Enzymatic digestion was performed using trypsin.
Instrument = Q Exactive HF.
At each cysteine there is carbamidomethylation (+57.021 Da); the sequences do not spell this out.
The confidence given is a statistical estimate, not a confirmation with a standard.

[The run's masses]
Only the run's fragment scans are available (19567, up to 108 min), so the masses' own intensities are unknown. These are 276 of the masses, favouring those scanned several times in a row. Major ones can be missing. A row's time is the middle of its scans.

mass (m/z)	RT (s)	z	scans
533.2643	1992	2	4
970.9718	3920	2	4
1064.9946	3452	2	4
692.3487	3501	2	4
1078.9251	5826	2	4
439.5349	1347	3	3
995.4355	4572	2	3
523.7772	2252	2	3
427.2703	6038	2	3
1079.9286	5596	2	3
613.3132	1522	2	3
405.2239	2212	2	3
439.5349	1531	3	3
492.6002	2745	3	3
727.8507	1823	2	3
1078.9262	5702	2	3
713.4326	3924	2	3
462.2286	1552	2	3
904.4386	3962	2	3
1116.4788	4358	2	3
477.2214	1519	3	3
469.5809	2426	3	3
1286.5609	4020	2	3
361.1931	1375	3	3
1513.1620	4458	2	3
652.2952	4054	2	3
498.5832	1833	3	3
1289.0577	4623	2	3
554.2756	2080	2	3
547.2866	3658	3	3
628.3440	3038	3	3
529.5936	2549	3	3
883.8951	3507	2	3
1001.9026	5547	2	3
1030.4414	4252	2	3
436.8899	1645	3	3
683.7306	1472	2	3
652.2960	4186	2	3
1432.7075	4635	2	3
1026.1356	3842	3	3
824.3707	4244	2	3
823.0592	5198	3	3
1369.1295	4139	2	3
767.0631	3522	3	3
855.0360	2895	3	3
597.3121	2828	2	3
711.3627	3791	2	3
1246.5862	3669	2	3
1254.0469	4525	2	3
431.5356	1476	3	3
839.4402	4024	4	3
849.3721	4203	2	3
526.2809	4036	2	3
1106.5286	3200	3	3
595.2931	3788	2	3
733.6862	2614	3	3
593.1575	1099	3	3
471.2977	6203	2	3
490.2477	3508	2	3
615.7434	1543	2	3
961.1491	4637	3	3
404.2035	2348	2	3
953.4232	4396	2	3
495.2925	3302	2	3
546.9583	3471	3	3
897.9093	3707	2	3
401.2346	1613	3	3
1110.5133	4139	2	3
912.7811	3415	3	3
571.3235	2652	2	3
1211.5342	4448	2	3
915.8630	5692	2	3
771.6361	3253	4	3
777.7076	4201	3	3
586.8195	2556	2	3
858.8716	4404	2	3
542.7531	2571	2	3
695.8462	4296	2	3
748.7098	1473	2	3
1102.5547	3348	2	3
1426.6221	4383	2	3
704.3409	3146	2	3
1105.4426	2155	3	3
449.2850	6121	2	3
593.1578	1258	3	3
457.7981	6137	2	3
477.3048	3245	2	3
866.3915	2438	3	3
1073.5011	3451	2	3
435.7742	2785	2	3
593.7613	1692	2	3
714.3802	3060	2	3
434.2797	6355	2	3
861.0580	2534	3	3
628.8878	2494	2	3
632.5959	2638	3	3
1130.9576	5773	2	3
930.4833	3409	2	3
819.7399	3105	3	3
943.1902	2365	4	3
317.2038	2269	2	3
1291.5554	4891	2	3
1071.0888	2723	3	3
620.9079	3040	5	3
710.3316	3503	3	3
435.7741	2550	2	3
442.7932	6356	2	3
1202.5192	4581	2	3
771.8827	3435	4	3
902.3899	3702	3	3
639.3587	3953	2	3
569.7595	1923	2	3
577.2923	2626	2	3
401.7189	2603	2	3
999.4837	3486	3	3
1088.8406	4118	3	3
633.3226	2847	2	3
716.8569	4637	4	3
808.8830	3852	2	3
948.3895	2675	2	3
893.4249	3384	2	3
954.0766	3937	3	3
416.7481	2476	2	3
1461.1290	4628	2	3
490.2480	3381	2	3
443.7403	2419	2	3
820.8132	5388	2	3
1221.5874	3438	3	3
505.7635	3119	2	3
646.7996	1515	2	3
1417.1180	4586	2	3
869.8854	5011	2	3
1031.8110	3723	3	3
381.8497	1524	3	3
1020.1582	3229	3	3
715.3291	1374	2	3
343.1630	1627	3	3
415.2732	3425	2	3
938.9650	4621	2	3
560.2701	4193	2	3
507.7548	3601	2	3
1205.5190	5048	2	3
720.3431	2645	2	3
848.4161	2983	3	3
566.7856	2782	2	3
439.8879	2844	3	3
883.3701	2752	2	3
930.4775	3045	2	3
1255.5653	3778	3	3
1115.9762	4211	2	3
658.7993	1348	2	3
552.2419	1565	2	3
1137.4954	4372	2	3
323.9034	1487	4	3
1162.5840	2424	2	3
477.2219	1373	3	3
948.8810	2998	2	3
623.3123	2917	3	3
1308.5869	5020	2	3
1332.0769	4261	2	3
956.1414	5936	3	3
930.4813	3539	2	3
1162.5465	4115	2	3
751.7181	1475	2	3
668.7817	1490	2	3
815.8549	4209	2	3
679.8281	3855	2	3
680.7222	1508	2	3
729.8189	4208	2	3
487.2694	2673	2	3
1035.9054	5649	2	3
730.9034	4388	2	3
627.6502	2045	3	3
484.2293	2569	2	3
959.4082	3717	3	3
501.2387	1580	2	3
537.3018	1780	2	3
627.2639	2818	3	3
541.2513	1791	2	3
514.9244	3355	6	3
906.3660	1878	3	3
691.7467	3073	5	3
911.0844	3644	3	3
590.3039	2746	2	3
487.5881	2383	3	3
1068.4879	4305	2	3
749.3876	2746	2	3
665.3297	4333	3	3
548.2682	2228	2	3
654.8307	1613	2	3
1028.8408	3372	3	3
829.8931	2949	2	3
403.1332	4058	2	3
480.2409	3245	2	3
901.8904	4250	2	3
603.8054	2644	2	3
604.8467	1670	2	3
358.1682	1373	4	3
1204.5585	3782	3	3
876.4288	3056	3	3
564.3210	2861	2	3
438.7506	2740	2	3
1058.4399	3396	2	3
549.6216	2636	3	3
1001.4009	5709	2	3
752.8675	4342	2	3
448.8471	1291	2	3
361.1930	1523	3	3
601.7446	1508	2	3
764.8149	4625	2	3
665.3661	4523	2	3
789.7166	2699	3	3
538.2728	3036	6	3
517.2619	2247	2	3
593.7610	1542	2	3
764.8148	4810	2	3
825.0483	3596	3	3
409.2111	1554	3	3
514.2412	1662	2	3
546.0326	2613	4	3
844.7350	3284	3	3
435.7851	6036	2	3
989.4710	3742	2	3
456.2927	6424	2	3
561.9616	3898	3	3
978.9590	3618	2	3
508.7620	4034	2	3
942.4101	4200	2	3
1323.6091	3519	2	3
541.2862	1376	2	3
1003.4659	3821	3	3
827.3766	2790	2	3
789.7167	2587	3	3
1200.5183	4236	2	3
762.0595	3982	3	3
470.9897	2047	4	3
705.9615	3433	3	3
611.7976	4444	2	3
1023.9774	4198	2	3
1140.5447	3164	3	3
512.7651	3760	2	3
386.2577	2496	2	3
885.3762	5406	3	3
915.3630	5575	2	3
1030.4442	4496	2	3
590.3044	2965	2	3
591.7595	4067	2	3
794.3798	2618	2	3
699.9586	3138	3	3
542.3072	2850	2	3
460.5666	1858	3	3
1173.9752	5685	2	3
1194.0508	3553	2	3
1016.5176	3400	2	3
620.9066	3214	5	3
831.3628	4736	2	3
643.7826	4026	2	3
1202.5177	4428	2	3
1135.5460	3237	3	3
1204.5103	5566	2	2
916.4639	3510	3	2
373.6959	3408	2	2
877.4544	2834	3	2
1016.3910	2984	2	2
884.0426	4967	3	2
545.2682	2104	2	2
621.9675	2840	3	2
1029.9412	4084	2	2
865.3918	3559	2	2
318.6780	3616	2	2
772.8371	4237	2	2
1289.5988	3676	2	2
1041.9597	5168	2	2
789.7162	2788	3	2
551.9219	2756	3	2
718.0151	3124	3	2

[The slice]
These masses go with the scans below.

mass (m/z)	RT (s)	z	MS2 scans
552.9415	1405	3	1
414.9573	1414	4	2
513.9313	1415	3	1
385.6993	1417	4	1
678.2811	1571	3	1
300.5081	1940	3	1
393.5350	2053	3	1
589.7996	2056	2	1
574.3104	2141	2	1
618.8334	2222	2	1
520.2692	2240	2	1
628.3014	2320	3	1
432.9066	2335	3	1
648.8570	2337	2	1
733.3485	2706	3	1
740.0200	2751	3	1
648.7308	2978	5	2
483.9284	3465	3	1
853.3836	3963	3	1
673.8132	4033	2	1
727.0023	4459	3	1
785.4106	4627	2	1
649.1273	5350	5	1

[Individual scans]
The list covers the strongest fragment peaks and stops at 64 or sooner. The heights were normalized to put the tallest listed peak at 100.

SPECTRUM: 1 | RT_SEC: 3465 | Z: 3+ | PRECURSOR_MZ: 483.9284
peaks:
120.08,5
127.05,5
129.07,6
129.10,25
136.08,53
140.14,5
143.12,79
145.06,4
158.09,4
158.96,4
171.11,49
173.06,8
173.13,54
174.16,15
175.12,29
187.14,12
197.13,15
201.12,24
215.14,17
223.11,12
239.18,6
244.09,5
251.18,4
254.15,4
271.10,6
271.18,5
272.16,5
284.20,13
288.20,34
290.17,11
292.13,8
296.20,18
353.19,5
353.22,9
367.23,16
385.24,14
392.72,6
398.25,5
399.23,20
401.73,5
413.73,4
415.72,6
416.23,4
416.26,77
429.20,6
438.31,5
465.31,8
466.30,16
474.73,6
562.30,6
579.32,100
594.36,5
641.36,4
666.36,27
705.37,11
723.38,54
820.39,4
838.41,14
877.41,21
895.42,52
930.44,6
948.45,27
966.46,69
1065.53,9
Assignment: GLLTVAGDGSYQLR, 99%
Matched peaks: 579.32: y4, 143.12: a2, 416.26: y3, 966.46: y9, 173.13: TV-CO internal, 723.38: y6, 136.08: immonium Y, 895.42: y8, 171.11: b2, 288.20: y2, 175.12: y1, 948.45: y9-H2O, 666.36: y5, 201.12: TV internal, 877.41: y8-H2O, 399.23: y3-NH3, 215.14: LT internal, 466.30: b5-H2O, 367.23: b4-H2O, 197.13: LT-H2O internal, 385.24: b4, 838.41: y7, 284.20: b3, 187.14: LT-CO internal, 290.17: y4++, 705.37: y6-H2O, 1065.53: y10, 292.13: YQ internal, 173.06: GD internal, 129.07: AG internal, 474.73: y9-H2O++, 562.30: y4-NH3, 398.25: y3-H2O, 244.09: AGD internal, 272.16: TVA internal, 271.18: y2-NH3, 353.19: y6-H2O++, 127.05: GS-H2O internal, 594.36: b7-H2O, 158.09: y1-NH3, 254.15: TVA-H2O internal, 820.39: y7-H2O, 145.06: GS internal

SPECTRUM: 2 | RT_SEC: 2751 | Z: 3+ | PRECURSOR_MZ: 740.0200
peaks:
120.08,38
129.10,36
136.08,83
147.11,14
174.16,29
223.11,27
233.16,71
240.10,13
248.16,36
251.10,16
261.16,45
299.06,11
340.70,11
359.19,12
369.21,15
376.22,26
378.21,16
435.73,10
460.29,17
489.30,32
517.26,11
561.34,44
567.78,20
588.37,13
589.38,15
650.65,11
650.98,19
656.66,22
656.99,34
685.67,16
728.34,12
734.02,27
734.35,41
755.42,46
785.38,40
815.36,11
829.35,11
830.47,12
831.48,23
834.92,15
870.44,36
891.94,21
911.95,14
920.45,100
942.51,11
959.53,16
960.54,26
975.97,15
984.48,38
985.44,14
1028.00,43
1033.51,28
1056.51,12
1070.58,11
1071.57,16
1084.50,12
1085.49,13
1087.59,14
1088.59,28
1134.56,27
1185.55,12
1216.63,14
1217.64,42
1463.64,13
Assignment: no reliable match

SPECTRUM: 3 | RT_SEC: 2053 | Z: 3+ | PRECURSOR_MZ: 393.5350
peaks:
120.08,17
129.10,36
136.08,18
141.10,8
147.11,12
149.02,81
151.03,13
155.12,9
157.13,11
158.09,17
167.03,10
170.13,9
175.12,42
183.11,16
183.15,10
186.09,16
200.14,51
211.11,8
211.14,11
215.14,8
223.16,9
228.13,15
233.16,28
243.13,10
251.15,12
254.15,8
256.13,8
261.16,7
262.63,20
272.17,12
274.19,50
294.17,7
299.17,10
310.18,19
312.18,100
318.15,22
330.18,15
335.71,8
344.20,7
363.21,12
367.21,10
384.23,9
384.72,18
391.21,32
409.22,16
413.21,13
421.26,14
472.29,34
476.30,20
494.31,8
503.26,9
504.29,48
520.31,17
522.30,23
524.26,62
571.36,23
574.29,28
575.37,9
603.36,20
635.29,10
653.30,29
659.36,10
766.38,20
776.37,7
Assignment: NLNALEPDHR, 99%
Matched peaks: 312.18: y2, 524.26: y4, 200.14: a2, 175.12: y1, 653.30: y5, 318.15: y5-H2O++, 766.38: y6, 262.63: y4++, 158.09: y1-NH3, 228.13: b2, 413.21: b4, 299.17: LNA internal, 635.29: y5-H2O, 211.11: b2-NH3, 294.17: y2-H2O

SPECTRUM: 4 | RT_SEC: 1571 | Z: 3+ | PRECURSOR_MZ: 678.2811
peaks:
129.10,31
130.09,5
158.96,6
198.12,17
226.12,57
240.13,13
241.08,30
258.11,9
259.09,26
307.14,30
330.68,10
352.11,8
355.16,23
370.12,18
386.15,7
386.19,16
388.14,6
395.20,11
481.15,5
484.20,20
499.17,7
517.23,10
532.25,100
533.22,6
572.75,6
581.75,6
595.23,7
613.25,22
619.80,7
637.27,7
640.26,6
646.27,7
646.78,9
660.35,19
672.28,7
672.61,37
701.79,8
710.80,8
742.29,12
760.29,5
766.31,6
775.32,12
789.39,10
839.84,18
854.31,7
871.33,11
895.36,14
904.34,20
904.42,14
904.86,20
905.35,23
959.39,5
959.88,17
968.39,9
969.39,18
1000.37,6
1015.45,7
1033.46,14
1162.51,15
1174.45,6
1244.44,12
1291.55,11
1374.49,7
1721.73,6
Assignment: PQEEEEEEEDEKPQCK, 99%
Matched peaks: 532.25: y4, 226.12: b2, 672.61: p-NH3+++, 129.10: y1-H2O, 241.08: EE-H2O internal, 307.14: y2, 259.09: EE internal, 355.16: b3, 613.25: b5, 484.20: b4, 660.35: y5, 839.84: y13++, 370.12: EEE-H2O internal, 959.88: y15-NH3++, 198.12: a2, 386.19: y6-H2O++, 1162.51: y9, 1033.46: y8, 904.42: y7, 895.36: y14-H2O++, 1244.44: b10, 742.29: b6, 775.32: y12++, 871.33: b7, 1291.55: y10, 395.20: y6++, 517.23: y8++, 789.39: y6, 330.68: y5++, 968.39: y15++, 258.11: QE internal, 646.78: y10++ 13C, 701.79: y11-H2O++, 710.80: y11++, 386.15: PQC internal, 854.31: b7-NH3, 672.28: p-H2O+++, 1015.45: y8-H2O, 595.23: b5-H2O, 637.27: y10-H2O++, 646.27: y10++, 388.14: EEE internal, 1000.37: b8, 766.31: y12-H2O++, 581.75: y9++, 572.75: y9-H2O++, 130.09: y1-NH3, 959.39: y15-H2O++

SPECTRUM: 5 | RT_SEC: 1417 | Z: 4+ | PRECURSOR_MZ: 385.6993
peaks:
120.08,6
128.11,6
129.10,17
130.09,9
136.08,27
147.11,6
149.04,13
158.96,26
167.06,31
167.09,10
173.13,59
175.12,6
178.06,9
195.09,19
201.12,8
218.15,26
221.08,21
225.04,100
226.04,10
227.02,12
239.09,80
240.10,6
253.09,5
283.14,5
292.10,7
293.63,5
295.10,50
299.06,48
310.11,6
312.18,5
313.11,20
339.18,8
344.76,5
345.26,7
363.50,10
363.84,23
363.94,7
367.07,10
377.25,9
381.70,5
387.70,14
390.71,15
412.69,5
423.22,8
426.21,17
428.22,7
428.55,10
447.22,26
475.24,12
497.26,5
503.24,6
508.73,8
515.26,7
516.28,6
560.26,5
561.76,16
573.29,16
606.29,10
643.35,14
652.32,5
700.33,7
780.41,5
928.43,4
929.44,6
Assignment: SLGHDIHHPRGDAK, 99%
Matched peaks: 173.13: a2, 447.22: y12+++, 218.15: y2, 129.10: y1-H2O, 426.21: PRGD internal, 573.29: y10++, 390.71: y7++, 643.35: y6, 428.55: y11+++ 13C, 167.09: y3++, 130.09: y1-NH3, 201.12: b2, 428.22: y11+++, 363.94: y13++++, 310.11: GHD internal, 503.24: HDIH internal, 147.11: y1, 780.41: y7, 381.70: y7-H2O++

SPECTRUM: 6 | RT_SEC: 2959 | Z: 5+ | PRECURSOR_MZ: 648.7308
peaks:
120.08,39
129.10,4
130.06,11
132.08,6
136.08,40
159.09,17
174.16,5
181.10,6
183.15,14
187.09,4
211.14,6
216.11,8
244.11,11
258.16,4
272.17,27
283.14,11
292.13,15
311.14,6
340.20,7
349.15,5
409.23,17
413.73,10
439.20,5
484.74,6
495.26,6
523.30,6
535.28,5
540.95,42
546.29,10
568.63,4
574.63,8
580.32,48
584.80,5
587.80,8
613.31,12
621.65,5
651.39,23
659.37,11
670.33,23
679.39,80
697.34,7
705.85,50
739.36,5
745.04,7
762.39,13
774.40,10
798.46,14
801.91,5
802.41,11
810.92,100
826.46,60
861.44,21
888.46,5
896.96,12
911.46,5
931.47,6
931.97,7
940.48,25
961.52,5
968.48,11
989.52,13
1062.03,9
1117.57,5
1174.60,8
Assignment: RTPPAGVFYQGWSATPIANGSLGHDIHHPR, 99%
Matched peaks: 810.92: y15++, 679.39: b7, 826.46: b8, 705.85: y13++, 580.32: b6, 540.95: y15+++, 136.08: immonium Y, 120.08: immonium F, 272.17: y2, 940.48: y18++, 670.33: y12++, 651.39: a7, 861.44: y16++, 409.23: y3, 159.09: immonium W, 292.13: YQ internal, 183.15: PI-CO internal, 798.46: a8, 762.39: y14++, 989.52: b9, 896.96: y17++, 613.31: y11++, 968.48: y8, 283.14: FY-CO internal, 659.37: y5, 244.11: GW internal, 802.41: y15-NH3++, 546.29: y4, 774.40: y6, 413.73: b8++, 1062.03: y20++, 1174.60: b11, 574.63: y16+++, 587.80: b11++, 216.11: GW-CO internal, 931.97: y18-NH3++, 340.20: b7++, 697.34: y13-NH3++, 523.30: b5, 211.14: PI internal, 311.14: FY internal, 495.26: b9++, 931.47: y18-H2O++, 484.74: y8++, 1117.57: b10, 439.20: FYQ internal, 801.91: y15-H2O++, 584.80: y10++, 911.46: y7, 961.52: a9, 349.15: YQG internal, 888.46: y17-NH3++, 258.16: b2

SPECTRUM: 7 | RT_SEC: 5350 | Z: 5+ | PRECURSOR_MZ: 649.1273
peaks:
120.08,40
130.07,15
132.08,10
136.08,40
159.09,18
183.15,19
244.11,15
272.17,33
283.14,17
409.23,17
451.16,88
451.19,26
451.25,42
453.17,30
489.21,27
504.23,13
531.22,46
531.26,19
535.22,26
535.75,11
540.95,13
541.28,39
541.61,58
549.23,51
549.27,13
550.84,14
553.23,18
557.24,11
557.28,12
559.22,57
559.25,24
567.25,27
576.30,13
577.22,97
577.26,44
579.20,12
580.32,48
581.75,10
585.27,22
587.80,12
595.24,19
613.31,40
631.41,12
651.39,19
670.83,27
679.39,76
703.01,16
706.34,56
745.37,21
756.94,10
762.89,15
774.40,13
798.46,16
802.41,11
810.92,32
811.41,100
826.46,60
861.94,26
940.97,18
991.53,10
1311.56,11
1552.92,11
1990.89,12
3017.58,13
Assignment: RTPPAGVFYQGWSATPIAN[Deamidated]GSLGHDIHHPR isolated at M+1, 90%
Matched peaks: 811.41: y15++, 679.39: b7, 826.46: b8, 706.34: y13++, 580.32: b6, 120.08: immonium F, 136.08: immonium Y, 613.31: y11++, 272.17: y2, 670.83: y12++, 861.94: y16++, 651.39: a7, 159.09: immonium W, 940.97: y18++, 409.23: y3, 798.46: a8, 762.89: y14++, 774.40: y6, 587.80: b11++, 802.41: y15-H2O++

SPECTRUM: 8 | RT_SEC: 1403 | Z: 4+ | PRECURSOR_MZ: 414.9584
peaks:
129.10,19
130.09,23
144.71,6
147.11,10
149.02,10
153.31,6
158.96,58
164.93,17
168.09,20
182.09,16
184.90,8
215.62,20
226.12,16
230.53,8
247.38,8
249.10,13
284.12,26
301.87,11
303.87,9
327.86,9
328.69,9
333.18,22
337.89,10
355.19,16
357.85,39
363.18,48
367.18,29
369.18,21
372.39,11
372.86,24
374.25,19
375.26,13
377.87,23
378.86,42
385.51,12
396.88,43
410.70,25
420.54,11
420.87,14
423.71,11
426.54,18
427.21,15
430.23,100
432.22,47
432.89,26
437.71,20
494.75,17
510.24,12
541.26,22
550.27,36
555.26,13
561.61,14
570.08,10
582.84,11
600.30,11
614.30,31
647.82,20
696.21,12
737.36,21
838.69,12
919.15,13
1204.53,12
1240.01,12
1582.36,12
Assignment: PQHPEREPQQPGEK, 99%
Matched peaks: 430.23: y4, 363.18: b3, 432.22: y11+++, 550.27: b9++, 614.30: b10++, 367.18: b9+++, 284.12: PGE internal, 410.70: p-NH3++++, 130.09: y1-NH3, 541.26: y5-NH3, 333.18: y3, 737.36: PEREPQ internal, 437.71: b7++, 215.62: y4++, 647.82: y11++, 129.10: y1-H2O, 182.09: b3++, 226.12: b2, 147.11: y1

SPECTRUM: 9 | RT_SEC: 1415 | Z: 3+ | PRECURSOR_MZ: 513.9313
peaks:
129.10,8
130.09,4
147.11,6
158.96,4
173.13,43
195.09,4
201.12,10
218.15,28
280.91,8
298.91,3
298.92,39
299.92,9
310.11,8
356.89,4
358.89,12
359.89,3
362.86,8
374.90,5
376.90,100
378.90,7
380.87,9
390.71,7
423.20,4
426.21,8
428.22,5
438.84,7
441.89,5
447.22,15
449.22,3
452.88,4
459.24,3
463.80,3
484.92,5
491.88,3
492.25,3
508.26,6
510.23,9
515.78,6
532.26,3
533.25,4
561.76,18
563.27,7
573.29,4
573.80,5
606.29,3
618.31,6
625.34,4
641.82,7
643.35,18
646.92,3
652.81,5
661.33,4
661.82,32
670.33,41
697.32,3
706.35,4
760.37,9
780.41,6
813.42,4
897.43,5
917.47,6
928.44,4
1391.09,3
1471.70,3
The same neutral mass as scan 5, at another charge and at about the same time. Shared peaks include that scan's y1, y2, y6, y7, y7++, y10++, y11+++ and y12+++.
Assignment: SLGHDIHHPRGDAK, 99%
Matched peaks: 173.13: a2, 670.33: y12++, 661.82: b12++, 218.15: y2, 643.35: y6, 447.22: y12+++, 201.12: b2, 510.23: b5, 760.37: b7, 129.10: y1-H2O, 426.21: PRGD internal, 310.11: GHD internal, 390.71: y7++, 641.82: y11++, 147.11: y1, 515.78: y9++, 780.41: y7, 917.47: y8, 508.26: p-NH3+++, 428.22: y11+++, 897.43: b8, 573.80: y10++ 13C, 652.81: b12-H2O++, 484.92: y13+++, 573.29: y10++, 661.33: y12-H2O++, 130.09: y1-NH3, 423.20: LGHD internal, 625.34: y6-H2O, 195.09: GH internal, 449.22: b8++, 459.24: y8++

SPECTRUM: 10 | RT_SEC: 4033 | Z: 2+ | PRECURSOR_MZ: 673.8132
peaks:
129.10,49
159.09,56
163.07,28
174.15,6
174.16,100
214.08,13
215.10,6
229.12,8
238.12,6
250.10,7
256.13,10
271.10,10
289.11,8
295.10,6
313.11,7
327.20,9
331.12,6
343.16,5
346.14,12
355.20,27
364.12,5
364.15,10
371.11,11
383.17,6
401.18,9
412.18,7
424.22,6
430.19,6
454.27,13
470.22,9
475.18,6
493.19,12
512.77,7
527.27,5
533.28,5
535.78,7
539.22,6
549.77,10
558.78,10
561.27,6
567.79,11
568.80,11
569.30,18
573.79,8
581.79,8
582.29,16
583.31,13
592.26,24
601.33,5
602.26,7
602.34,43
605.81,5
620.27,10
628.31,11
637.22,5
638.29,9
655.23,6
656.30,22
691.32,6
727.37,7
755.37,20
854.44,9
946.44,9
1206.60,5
Assignment: VDWPSAVVEGGSSG, 99%
Matched peaks: 159.09: immonium W, 163.07: y2, 355.20: PSAV internal, 592.26: y7, 656.30: b6, 755.37: b7, 454.27: PSAVV internal, 583.31: PSAVVE internal, 493.19: y6, 346.14: y5-H2O, 628.31: a6, 256.13: PSA internal, 364.15: y5, 638.29: b6-H2O, 946.44: y11, 401.18: b3, 854.44: b8, 289.11: y4-H2O, 250.10: y3, 727.37: a7, 238.12: PSA-H2O internal, 331.12: EGGS internal, 475.18: y6-H2O, 215.10: b2, 383.17: b3-H2O, 691.32: y8, 343.16: VEGG internal

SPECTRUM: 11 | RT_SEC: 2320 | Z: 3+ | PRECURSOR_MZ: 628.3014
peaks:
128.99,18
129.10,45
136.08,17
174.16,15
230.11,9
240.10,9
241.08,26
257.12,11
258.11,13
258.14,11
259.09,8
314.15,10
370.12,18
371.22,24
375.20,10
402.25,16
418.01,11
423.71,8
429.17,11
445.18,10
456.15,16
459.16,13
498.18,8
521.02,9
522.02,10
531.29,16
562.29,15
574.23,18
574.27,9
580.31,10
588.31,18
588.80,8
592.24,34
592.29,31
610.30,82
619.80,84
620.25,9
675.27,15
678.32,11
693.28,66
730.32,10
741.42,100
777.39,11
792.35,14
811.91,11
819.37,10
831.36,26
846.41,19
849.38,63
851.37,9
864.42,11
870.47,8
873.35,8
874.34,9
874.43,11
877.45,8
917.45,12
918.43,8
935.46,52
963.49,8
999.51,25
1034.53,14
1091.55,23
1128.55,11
Assignment: KYSQGNVSAVGVTYDGHT, 99%
Matched peaks: 693.28: y6, 849.38: y8, 935.46: b9, 592.24: y5, 831.36: y8-H2O, 1091.55: b11, 846.41: b8-H2O, 574.23: y5-H2O, 136.08: immonium Y, 675.27: y6-H2O, 792.35: y7, 1034.53: b10, 917.45: b9-H2O, 258.14: VSA internal, 678.32: b6, 777.39: b7, 257.12: y2, 429.17: y4, 864.42: b8, 314.15: y3, 918.43: b9-NH3, 423.71: b8-H2O++

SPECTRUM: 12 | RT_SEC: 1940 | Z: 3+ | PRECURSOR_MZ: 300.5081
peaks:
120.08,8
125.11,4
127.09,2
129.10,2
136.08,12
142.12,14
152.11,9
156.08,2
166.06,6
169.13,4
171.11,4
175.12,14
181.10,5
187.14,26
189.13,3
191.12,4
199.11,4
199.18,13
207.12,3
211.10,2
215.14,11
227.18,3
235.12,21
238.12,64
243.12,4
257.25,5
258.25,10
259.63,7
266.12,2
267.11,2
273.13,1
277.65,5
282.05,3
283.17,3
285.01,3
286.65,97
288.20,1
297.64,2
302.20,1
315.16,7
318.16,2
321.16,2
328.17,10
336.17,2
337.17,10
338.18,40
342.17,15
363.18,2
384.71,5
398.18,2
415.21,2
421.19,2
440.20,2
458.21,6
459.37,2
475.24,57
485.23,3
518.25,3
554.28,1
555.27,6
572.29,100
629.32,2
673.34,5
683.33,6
Assignment: LLTPHYR, 98%
Matched peaks: 572.29: y4, 286.65: y4++, 238.12: y3++, 475.24: y3, 338.18: y2, 187.14: LT-CO internal, 235.12: PH internal, 175.12: y1, 199.18: a2, 136.08: immonium Y, 215.14: LT internal, 337.17: y5++, 328.17: y5-H2O++, 555.27: y4-NH3, 458.21: y3-NH3, 673.34: y5, 181.10: TP-H2O internal, 384.71: y6-H2O++, 171.11: TP-CO internal, 199.11: TP internal, 207.12: PH-CO internal, 227.18: b2, 321.16: y2-NH3, 318.16: TPH-H2O internal, 336.17: TPH internal, 398.18: PHY internal, 554.28: y4-H2O

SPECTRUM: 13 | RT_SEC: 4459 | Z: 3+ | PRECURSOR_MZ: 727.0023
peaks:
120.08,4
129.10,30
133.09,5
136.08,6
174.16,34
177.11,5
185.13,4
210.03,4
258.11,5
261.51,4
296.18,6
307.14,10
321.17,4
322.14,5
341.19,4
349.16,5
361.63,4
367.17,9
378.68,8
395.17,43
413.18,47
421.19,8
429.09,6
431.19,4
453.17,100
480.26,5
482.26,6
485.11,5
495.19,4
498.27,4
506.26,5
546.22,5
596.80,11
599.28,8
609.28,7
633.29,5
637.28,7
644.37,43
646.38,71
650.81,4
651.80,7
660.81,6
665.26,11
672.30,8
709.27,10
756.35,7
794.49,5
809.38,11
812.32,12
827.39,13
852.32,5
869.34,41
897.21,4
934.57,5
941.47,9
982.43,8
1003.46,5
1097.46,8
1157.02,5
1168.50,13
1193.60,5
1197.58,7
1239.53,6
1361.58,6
Assignment: TSGADNPLAIAADIGFDENCK, 99%
Matched peaks: 869.34: y7, 129.10: y1-H2O, 827.39: b9, 1168.50: y10, 812.32: y6, 809.38: b9-H2O, 665.26: y5, 307.14: y2, 982.43: y8, 1097.46: y9, 421.19: y3, 1197.58: b13, 756.35: b8, 1239.53: y11, 852.32: y7-NH3, 258.11: AAD internal, 546.22: b6, 120.08: immonium F

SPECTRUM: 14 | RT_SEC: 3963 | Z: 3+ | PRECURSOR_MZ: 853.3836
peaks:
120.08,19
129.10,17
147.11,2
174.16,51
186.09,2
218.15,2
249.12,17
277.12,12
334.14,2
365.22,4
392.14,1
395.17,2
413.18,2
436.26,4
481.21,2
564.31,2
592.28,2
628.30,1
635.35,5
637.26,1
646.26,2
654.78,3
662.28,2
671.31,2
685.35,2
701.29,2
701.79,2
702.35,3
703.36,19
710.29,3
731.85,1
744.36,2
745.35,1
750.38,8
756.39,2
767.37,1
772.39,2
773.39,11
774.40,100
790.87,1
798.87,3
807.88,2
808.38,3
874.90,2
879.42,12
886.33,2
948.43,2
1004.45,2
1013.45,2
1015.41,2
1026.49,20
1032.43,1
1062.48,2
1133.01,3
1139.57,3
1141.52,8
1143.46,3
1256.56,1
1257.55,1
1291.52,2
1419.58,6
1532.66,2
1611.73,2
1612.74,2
Assignment: FEGTVEFHNDDQIFEDAQAFAK, 99%
Matched peaks: 1026.49: y9, 120.08: immonium F, 129.10: y1-H2O, 249.12: a2, 277.12: b2, 879.42: y8, 1141.52: y20++, 750.38: y7, 1419.58: b12, 635.35: y6, 365.22: y3, 436.26: y4, 1139.57: y10, 1133.01: y20-NH3++, 710.29: b12++, 1532.66: b13, 218.15: y2, 701.79: b12-H2O++ 13C, 874.90: y15++, 147.11: y1, 1291.52: b11, 334.14: b3, 564.31: y5, 1612.74: y14 13C, 646.26: b11++, 701.29: b12-H2O++, 948.43: y16++, 1062.48: y18++, 1611.73: y14, 637.26: b11-H2O++, 392.14: FED internal

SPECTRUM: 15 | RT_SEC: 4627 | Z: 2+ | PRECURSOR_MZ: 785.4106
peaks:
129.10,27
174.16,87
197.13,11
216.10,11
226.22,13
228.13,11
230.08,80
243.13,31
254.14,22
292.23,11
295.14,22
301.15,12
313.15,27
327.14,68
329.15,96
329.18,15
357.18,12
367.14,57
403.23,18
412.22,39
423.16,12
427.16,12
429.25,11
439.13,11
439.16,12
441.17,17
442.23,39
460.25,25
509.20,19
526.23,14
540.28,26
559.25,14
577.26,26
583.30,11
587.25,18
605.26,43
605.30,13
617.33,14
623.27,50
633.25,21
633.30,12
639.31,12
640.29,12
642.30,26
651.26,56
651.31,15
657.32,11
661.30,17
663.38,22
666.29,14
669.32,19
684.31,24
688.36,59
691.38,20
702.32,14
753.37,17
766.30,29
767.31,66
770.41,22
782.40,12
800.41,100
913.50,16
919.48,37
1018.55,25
Assignment: DNVISQIPSQVQEL, 85%
Matched peaks: 800.41: y7, 329.15: b3, 230.08: b2, 442.23: b4, 412.22: PSQV internal, 243.13: y2-H2O, 313.15: PSQ internal, 540.28: PSQVQ internal, 295.14: PSQ-H2O internal, 770.41: b7, 669.32: PSQVQE internal, 753.37: b7-NH3, 913.50: y8, 329.18: ISQ internal, 782.40: y7-H2O, 639.31: b6-H2O, 301.15: a3, 357.18: VQE internal, 640.29: b6-NH3, 657.32: b6

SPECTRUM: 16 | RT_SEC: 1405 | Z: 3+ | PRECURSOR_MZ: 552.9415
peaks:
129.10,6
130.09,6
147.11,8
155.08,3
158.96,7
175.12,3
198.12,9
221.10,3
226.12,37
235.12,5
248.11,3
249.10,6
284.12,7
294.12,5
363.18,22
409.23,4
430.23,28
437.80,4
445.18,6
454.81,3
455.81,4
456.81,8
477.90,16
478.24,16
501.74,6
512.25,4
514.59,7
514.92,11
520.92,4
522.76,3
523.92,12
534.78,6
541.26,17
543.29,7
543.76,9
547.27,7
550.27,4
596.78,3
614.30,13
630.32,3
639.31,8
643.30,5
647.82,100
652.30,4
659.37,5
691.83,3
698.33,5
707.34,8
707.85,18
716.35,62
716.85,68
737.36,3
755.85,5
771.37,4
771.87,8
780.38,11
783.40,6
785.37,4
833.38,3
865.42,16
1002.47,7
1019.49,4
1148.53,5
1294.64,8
The same neutral mass as scan 8, in a different charge state and at about the same time. The peaks in common include that scan's b2, b3, b9++, b10++, y1, y4 and y11++.
Assignment: PQHPEREPQQPGEK, 99%
Matched peaks: 647.82: y11++, 716.85: y12++ 13C, 716.35: y12++, 226.12: b2, 430.23: y4, 363.18: b3, 541.26: y5-NH3, 478.24: y12+++ 13C, 477.90: y12+++, 614.30: b10++, 780.38: y13++, 198.12: a2, 147.11: y1, 639.31: y11-NH3++, 771.87: y13-NH3++, 707.34: y12-H2O++, 1294.64: y11, 284.12: PGE internal, 547.27: p-NH3+++, 129.10: y1-H2O, 783.40: y7, 130.09: y1-NH3, 534.78: y9++, 235.12: HP internal, 755.85: b13++, 771.37: y13-H2O++, 550.27: b9++, 512.25: PERE internal, 155.08: PG internal, 737.36: PEREPQ internal

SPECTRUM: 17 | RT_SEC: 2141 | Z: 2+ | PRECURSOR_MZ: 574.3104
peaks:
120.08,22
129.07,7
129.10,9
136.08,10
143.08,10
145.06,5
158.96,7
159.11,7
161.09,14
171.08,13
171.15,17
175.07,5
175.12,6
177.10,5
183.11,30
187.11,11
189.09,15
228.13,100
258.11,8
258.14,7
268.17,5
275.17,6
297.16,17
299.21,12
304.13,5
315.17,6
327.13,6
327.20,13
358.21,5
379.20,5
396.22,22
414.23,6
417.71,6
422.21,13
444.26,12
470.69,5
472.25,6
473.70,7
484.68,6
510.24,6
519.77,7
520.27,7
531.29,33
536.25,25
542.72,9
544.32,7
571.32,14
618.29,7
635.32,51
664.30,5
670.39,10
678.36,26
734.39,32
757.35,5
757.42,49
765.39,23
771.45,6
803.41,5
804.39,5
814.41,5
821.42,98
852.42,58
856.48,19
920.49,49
Assignment: GAVVSVVNM[Oxidation]QK, 99%
Matched peaks: 228.13: b3, 821.42: y7, 635.32: y5, 920.49: y8, 757.42: y7-CH4SO, 734.39: y6, 536.25: y4, 396.22: b5-H2O, 856.48: y8-CH4SO, 571.32: y5-CH4SO, 327.20: b4, 422.21: y3, 299.21: a4, 187.11: VS internal, 670.39: y6-CH4SO, 129.10: y1-H2O, 159.11: VS-CO internal, 129.07: b2, 258.14: y2-NH3, 618.29: y5-NH3, 472.25: y4-CH4SO, 414.23: b5, 275.17: y2, 803.41: y7-H2O, 358.21: y3-CH4SO, 804.39: y7-NH3

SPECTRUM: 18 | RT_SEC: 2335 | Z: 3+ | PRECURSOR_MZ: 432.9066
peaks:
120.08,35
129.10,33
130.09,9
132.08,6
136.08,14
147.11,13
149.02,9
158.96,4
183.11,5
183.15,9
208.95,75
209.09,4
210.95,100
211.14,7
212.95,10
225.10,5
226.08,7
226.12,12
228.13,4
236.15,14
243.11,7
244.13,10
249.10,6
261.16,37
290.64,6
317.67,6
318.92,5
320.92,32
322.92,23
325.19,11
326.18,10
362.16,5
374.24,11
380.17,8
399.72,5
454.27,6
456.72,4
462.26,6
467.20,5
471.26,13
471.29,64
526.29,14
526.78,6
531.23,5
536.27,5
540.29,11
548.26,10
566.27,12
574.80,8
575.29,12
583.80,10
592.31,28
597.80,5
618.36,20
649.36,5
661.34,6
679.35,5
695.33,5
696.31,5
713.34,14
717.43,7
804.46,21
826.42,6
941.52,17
Assignment: INQHSVFPLNK, 99%
Matched peaks: 471.29: y4, 261.16: y2, 120.08: immonium F, 129.10: y1-H2O, 592.31: y10++, 804.46: y7, 618.36: y5, 941.52: y8, 526.29: y9-H2O++, 236.15: y4++, 471.26: y8++, 147.11: y1, 325.19: PLN internal, 374.24: y3, 583.80: y10-NH3++, 244.13: y2-NH3, 130.09: y1-NH3, 183.15: PL-CO internal, 380.17: NQH internal, 717.43: y6, 243.11: NQ internal, 211.14: PL internal, 462.26: y8-H2O++, 661.34: b6-H2O, 526.78: y9-NH3++, 290.64: b5++, 826.42: b7, 454.27: y4-NH3, 467.20: NQHS internal, 225.10: HS internal, 679.35: b6, 228.13: b2

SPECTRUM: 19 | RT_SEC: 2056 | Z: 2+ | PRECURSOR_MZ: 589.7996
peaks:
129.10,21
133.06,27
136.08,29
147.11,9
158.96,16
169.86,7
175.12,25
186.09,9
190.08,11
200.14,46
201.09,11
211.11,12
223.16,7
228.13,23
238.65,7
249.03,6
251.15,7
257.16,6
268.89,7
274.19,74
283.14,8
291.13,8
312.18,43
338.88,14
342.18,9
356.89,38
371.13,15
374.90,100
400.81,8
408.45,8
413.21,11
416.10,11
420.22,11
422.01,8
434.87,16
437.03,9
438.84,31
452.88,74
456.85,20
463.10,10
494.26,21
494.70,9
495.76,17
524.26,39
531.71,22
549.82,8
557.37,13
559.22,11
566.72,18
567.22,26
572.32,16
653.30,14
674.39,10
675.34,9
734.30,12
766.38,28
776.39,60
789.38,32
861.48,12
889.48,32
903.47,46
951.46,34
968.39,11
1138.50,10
Same neutral mass as scan 3, in a different charge state and at about the same time. The peaks in common include scan 3's b2, b4, y1, y2, y4, y5 and y6.
Assignment: NLNALEPDHR, 99%
Matched peaks: 200.14: a2, 312.18: y2, 524.26: y4, 951.46: y8, 766.38: y6, 175.12: y1, 228.13: b2, 653.30: y5, 211.11: b2-NH3, 413.21: b4, 342.18: b3

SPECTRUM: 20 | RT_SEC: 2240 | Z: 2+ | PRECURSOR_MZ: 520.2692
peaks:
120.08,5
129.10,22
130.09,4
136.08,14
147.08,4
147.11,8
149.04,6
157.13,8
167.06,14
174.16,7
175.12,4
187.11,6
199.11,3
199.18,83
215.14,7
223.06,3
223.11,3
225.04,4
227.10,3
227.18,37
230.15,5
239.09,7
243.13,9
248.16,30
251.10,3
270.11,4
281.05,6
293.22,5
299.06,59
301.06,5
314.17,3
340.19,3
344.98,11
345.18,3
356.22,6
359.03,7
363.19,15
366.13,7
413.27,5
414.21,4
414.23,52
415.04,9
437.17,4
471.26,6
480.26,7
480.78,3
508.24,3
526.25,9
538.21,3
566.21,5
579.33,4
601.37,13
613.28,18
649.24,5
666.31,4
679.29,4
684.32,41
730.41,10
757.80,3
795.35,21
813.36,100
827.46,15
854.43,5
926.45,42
Assignment: ILEASYDTK, 99%
Matched peaks: 813.36: y7, 199.18: a2, 926.45: y8, 684.32: y6, 227.18: b2, 248.16: y2, 129.10: y1-H2O, 795.35: y7-H2O, 613.28: y5, 363.19: y3, 136.08: immonium Y, 526.25: y4, 243.13: LE internal, 147.11: y1, 215.14: LE-CO internal, 366.13: SYD internal, 356.22: b3, 230.15: y2-H2O, 130.09: y1-NH3, 666.31: y6-H2O, 437.17: ASYD internal, 251.10: SY internal, 345.18: y3-H2O, 314.17: LEA internal, 223.11: SY-CO internal, 508.24: y4-H2O

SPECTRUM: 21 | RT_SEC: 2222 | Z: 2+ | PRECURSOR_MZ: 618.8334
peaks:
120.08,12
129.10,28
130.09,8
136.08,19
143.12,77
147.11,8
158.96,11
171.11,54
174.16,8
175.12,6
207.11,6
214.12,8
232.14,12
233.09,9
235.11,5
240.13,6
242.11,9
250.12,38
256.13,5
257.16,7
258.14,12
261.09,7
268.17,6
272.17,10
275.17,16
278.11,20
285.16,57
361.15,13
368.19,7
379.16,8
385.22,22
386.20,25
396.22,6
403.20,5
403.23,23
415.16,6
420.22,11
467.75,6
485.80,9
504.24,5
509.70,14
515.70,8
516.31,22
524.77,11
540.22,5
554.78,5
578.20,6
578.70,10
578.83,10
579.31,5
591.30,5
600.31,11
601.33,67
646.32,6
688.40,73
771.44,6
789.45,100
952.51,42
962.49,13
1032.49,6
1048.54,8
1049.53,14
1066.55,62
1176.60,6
Assignment: AVNYTATIQQK, 99%
Matched peaks: 789.45: y7, 143.12: a2, 688.40: y6, 1066.55: y9, 285.16: b3, 171.11: b2, 952.51: y8, 250.12: NY-CO internal, 129.10: y1-H2O, 386.20: y3-NH3, 403.23: y3, 385.22: y3-H2O, 516.31: y4, 278.11: NY internal, 136.08: immonium Y, 275.17: y2, 1049.53: y9-NH3, 361.15: NYT-H2O internal, 962.49: b9, 258.14: y2-NH3, 524.77: y9-H2O++, 147.11: y1, 1048.54: y9-H2O, 214.12: VN internal, 130.09: y1-NH3, 379.16: NYT internal, 257.16: a3, 771.44: y7-H2O, 467.75: y8-H2O++

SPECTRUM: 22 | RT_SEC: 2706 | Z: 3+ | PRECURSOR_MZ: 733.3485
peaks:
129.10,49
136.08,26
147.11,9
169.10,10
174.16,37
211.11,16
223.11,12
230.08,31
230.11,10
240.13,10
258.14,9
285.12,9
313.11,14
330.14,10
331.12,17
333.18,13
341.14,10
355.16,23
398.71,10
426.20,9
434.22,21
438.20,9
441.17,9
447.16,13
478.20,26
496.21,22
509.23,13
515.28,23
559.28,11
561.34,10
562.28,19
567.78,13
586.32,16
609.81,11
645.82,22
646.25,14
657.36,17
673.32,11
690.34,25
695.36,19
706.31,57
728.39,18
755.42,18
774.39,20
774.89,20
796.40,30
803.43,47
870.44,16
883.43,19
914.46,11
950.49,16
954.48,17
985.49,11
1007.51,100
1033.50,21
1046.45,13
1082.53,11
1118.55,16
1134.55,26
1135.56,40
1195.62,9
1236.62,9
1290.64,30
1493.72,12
Assignment: YSQ[Deamidated]GN[Deamidated]VSAVGVTYDGHTALTR, 75% or YSQGN[Deamidated]VSAVGVTYDGHTALTR isolated at M+1, 5%
Matched peaks (top candidate): 1290.64: y12, 136.08: immonium Y, 1134.55: y10, 645.82: y12++, 1033.50: y9, 774.89: y15++ 13C, 774.39: y15++, 695.36: y13++, 755.42: y7, 870.44: y8, 567.78: y10++, 223.11: a2, 561.34: y5

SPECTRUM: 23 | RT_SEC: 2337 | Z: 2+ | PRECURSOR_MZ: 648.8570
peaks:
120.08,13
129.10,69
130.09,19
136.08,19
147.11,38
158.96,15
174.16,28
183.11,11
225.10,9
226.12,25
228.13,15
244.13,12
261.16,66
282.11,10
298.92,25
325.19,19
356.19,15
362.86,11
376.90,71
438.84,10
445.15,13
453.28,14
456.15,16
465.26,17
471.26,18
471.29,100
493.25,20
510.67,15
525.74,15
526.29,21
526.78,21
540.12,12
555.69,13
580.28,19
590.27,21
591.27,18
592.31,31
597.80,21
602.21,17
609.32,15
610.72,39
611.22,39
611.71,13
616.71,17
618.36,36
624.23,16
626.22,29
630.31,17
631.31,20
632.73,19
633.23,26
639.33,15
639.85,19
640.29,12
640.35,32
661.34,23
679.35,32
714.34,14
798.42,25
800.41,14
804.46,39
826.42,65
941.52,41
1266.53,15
The same neutral mass as scan 18, at another charge and at about the same time. Recurring here: scan 18's y1, y2, y4, y5, y7, y8, y8++ and y10++.
Assignment: INQHSVFPLNK, 99%
Matched peaks: 471.29: y4, 129.10: y1-H2O, 261.16: y2, 826.42: b7, 941.52: y8, 804.46: y7, 147.11: y1, 618.36: y5, 640.35: p-NH3++, 679.35: b6, 592.31: y10++, 798.42: a7, 661.34: b6-H2O, 526.29: y9-H2O++, 526.78: y9-NH3++, 493.25: b4, 325.19: PLN internal, 580.28: b5, 639.85: p-H2O++, 130.09: y1-NH3, 471.26: y8++, 465.26: a4, 356.19: b3, 228.13: b2, 453.28: y4-H2O, 120.08: immonium F, 244.13: y2-NH3, 225.10: HS internal

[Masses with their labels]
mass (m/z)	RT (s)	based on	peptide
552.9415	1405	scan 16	PQHPEREPQQPGEK
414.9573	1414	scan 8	PQHPEREPQQPGEK
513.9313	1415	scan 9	SLGHDIHHPRGDAK
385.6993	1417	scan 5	SLGHDIHHPRGDAK
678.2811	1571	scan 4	PQEEEEEEEDEKPQCK
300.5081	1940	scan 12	LLTPHYR
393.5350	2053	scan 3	NLNALEPDHR
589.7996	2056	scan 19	NLNALEPDHR
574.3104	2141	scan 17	GAVVSVVNM[Oxidation]QK
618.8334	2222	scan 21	AVNYTATIQQK
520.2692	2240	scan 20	ILEASYDTK
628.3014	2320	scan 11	KYSQGNVSAVGVTYDGHT
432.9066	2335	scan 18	INQHSVFPLNK
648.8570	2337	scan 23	INQHSVFPLNK
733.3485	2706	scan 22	YSQ[Deamidated]GN[Deamidated]VSAVGVTYDGHTALTR (uncertain)
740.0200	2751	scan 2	no label
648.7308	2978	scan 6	RTPPAGVFYQGWSATPIANGSLGHDIHHPR
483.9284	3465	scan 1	GLLTVAGDGSYQLR
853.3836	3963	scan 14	FEGTVEFHNDDQIFEDAQAFAK
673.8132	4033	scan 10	VDWPSAVVEGGSSG
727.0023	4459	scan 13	TSGADNPLAIAADIGFDENCK
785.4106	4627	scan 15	DNVISQIPSQVQEL
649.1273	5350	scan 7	RTPPAGVFYQGWSATPIAN[Deamidated]GSLGHDIHHPR isolated at M+1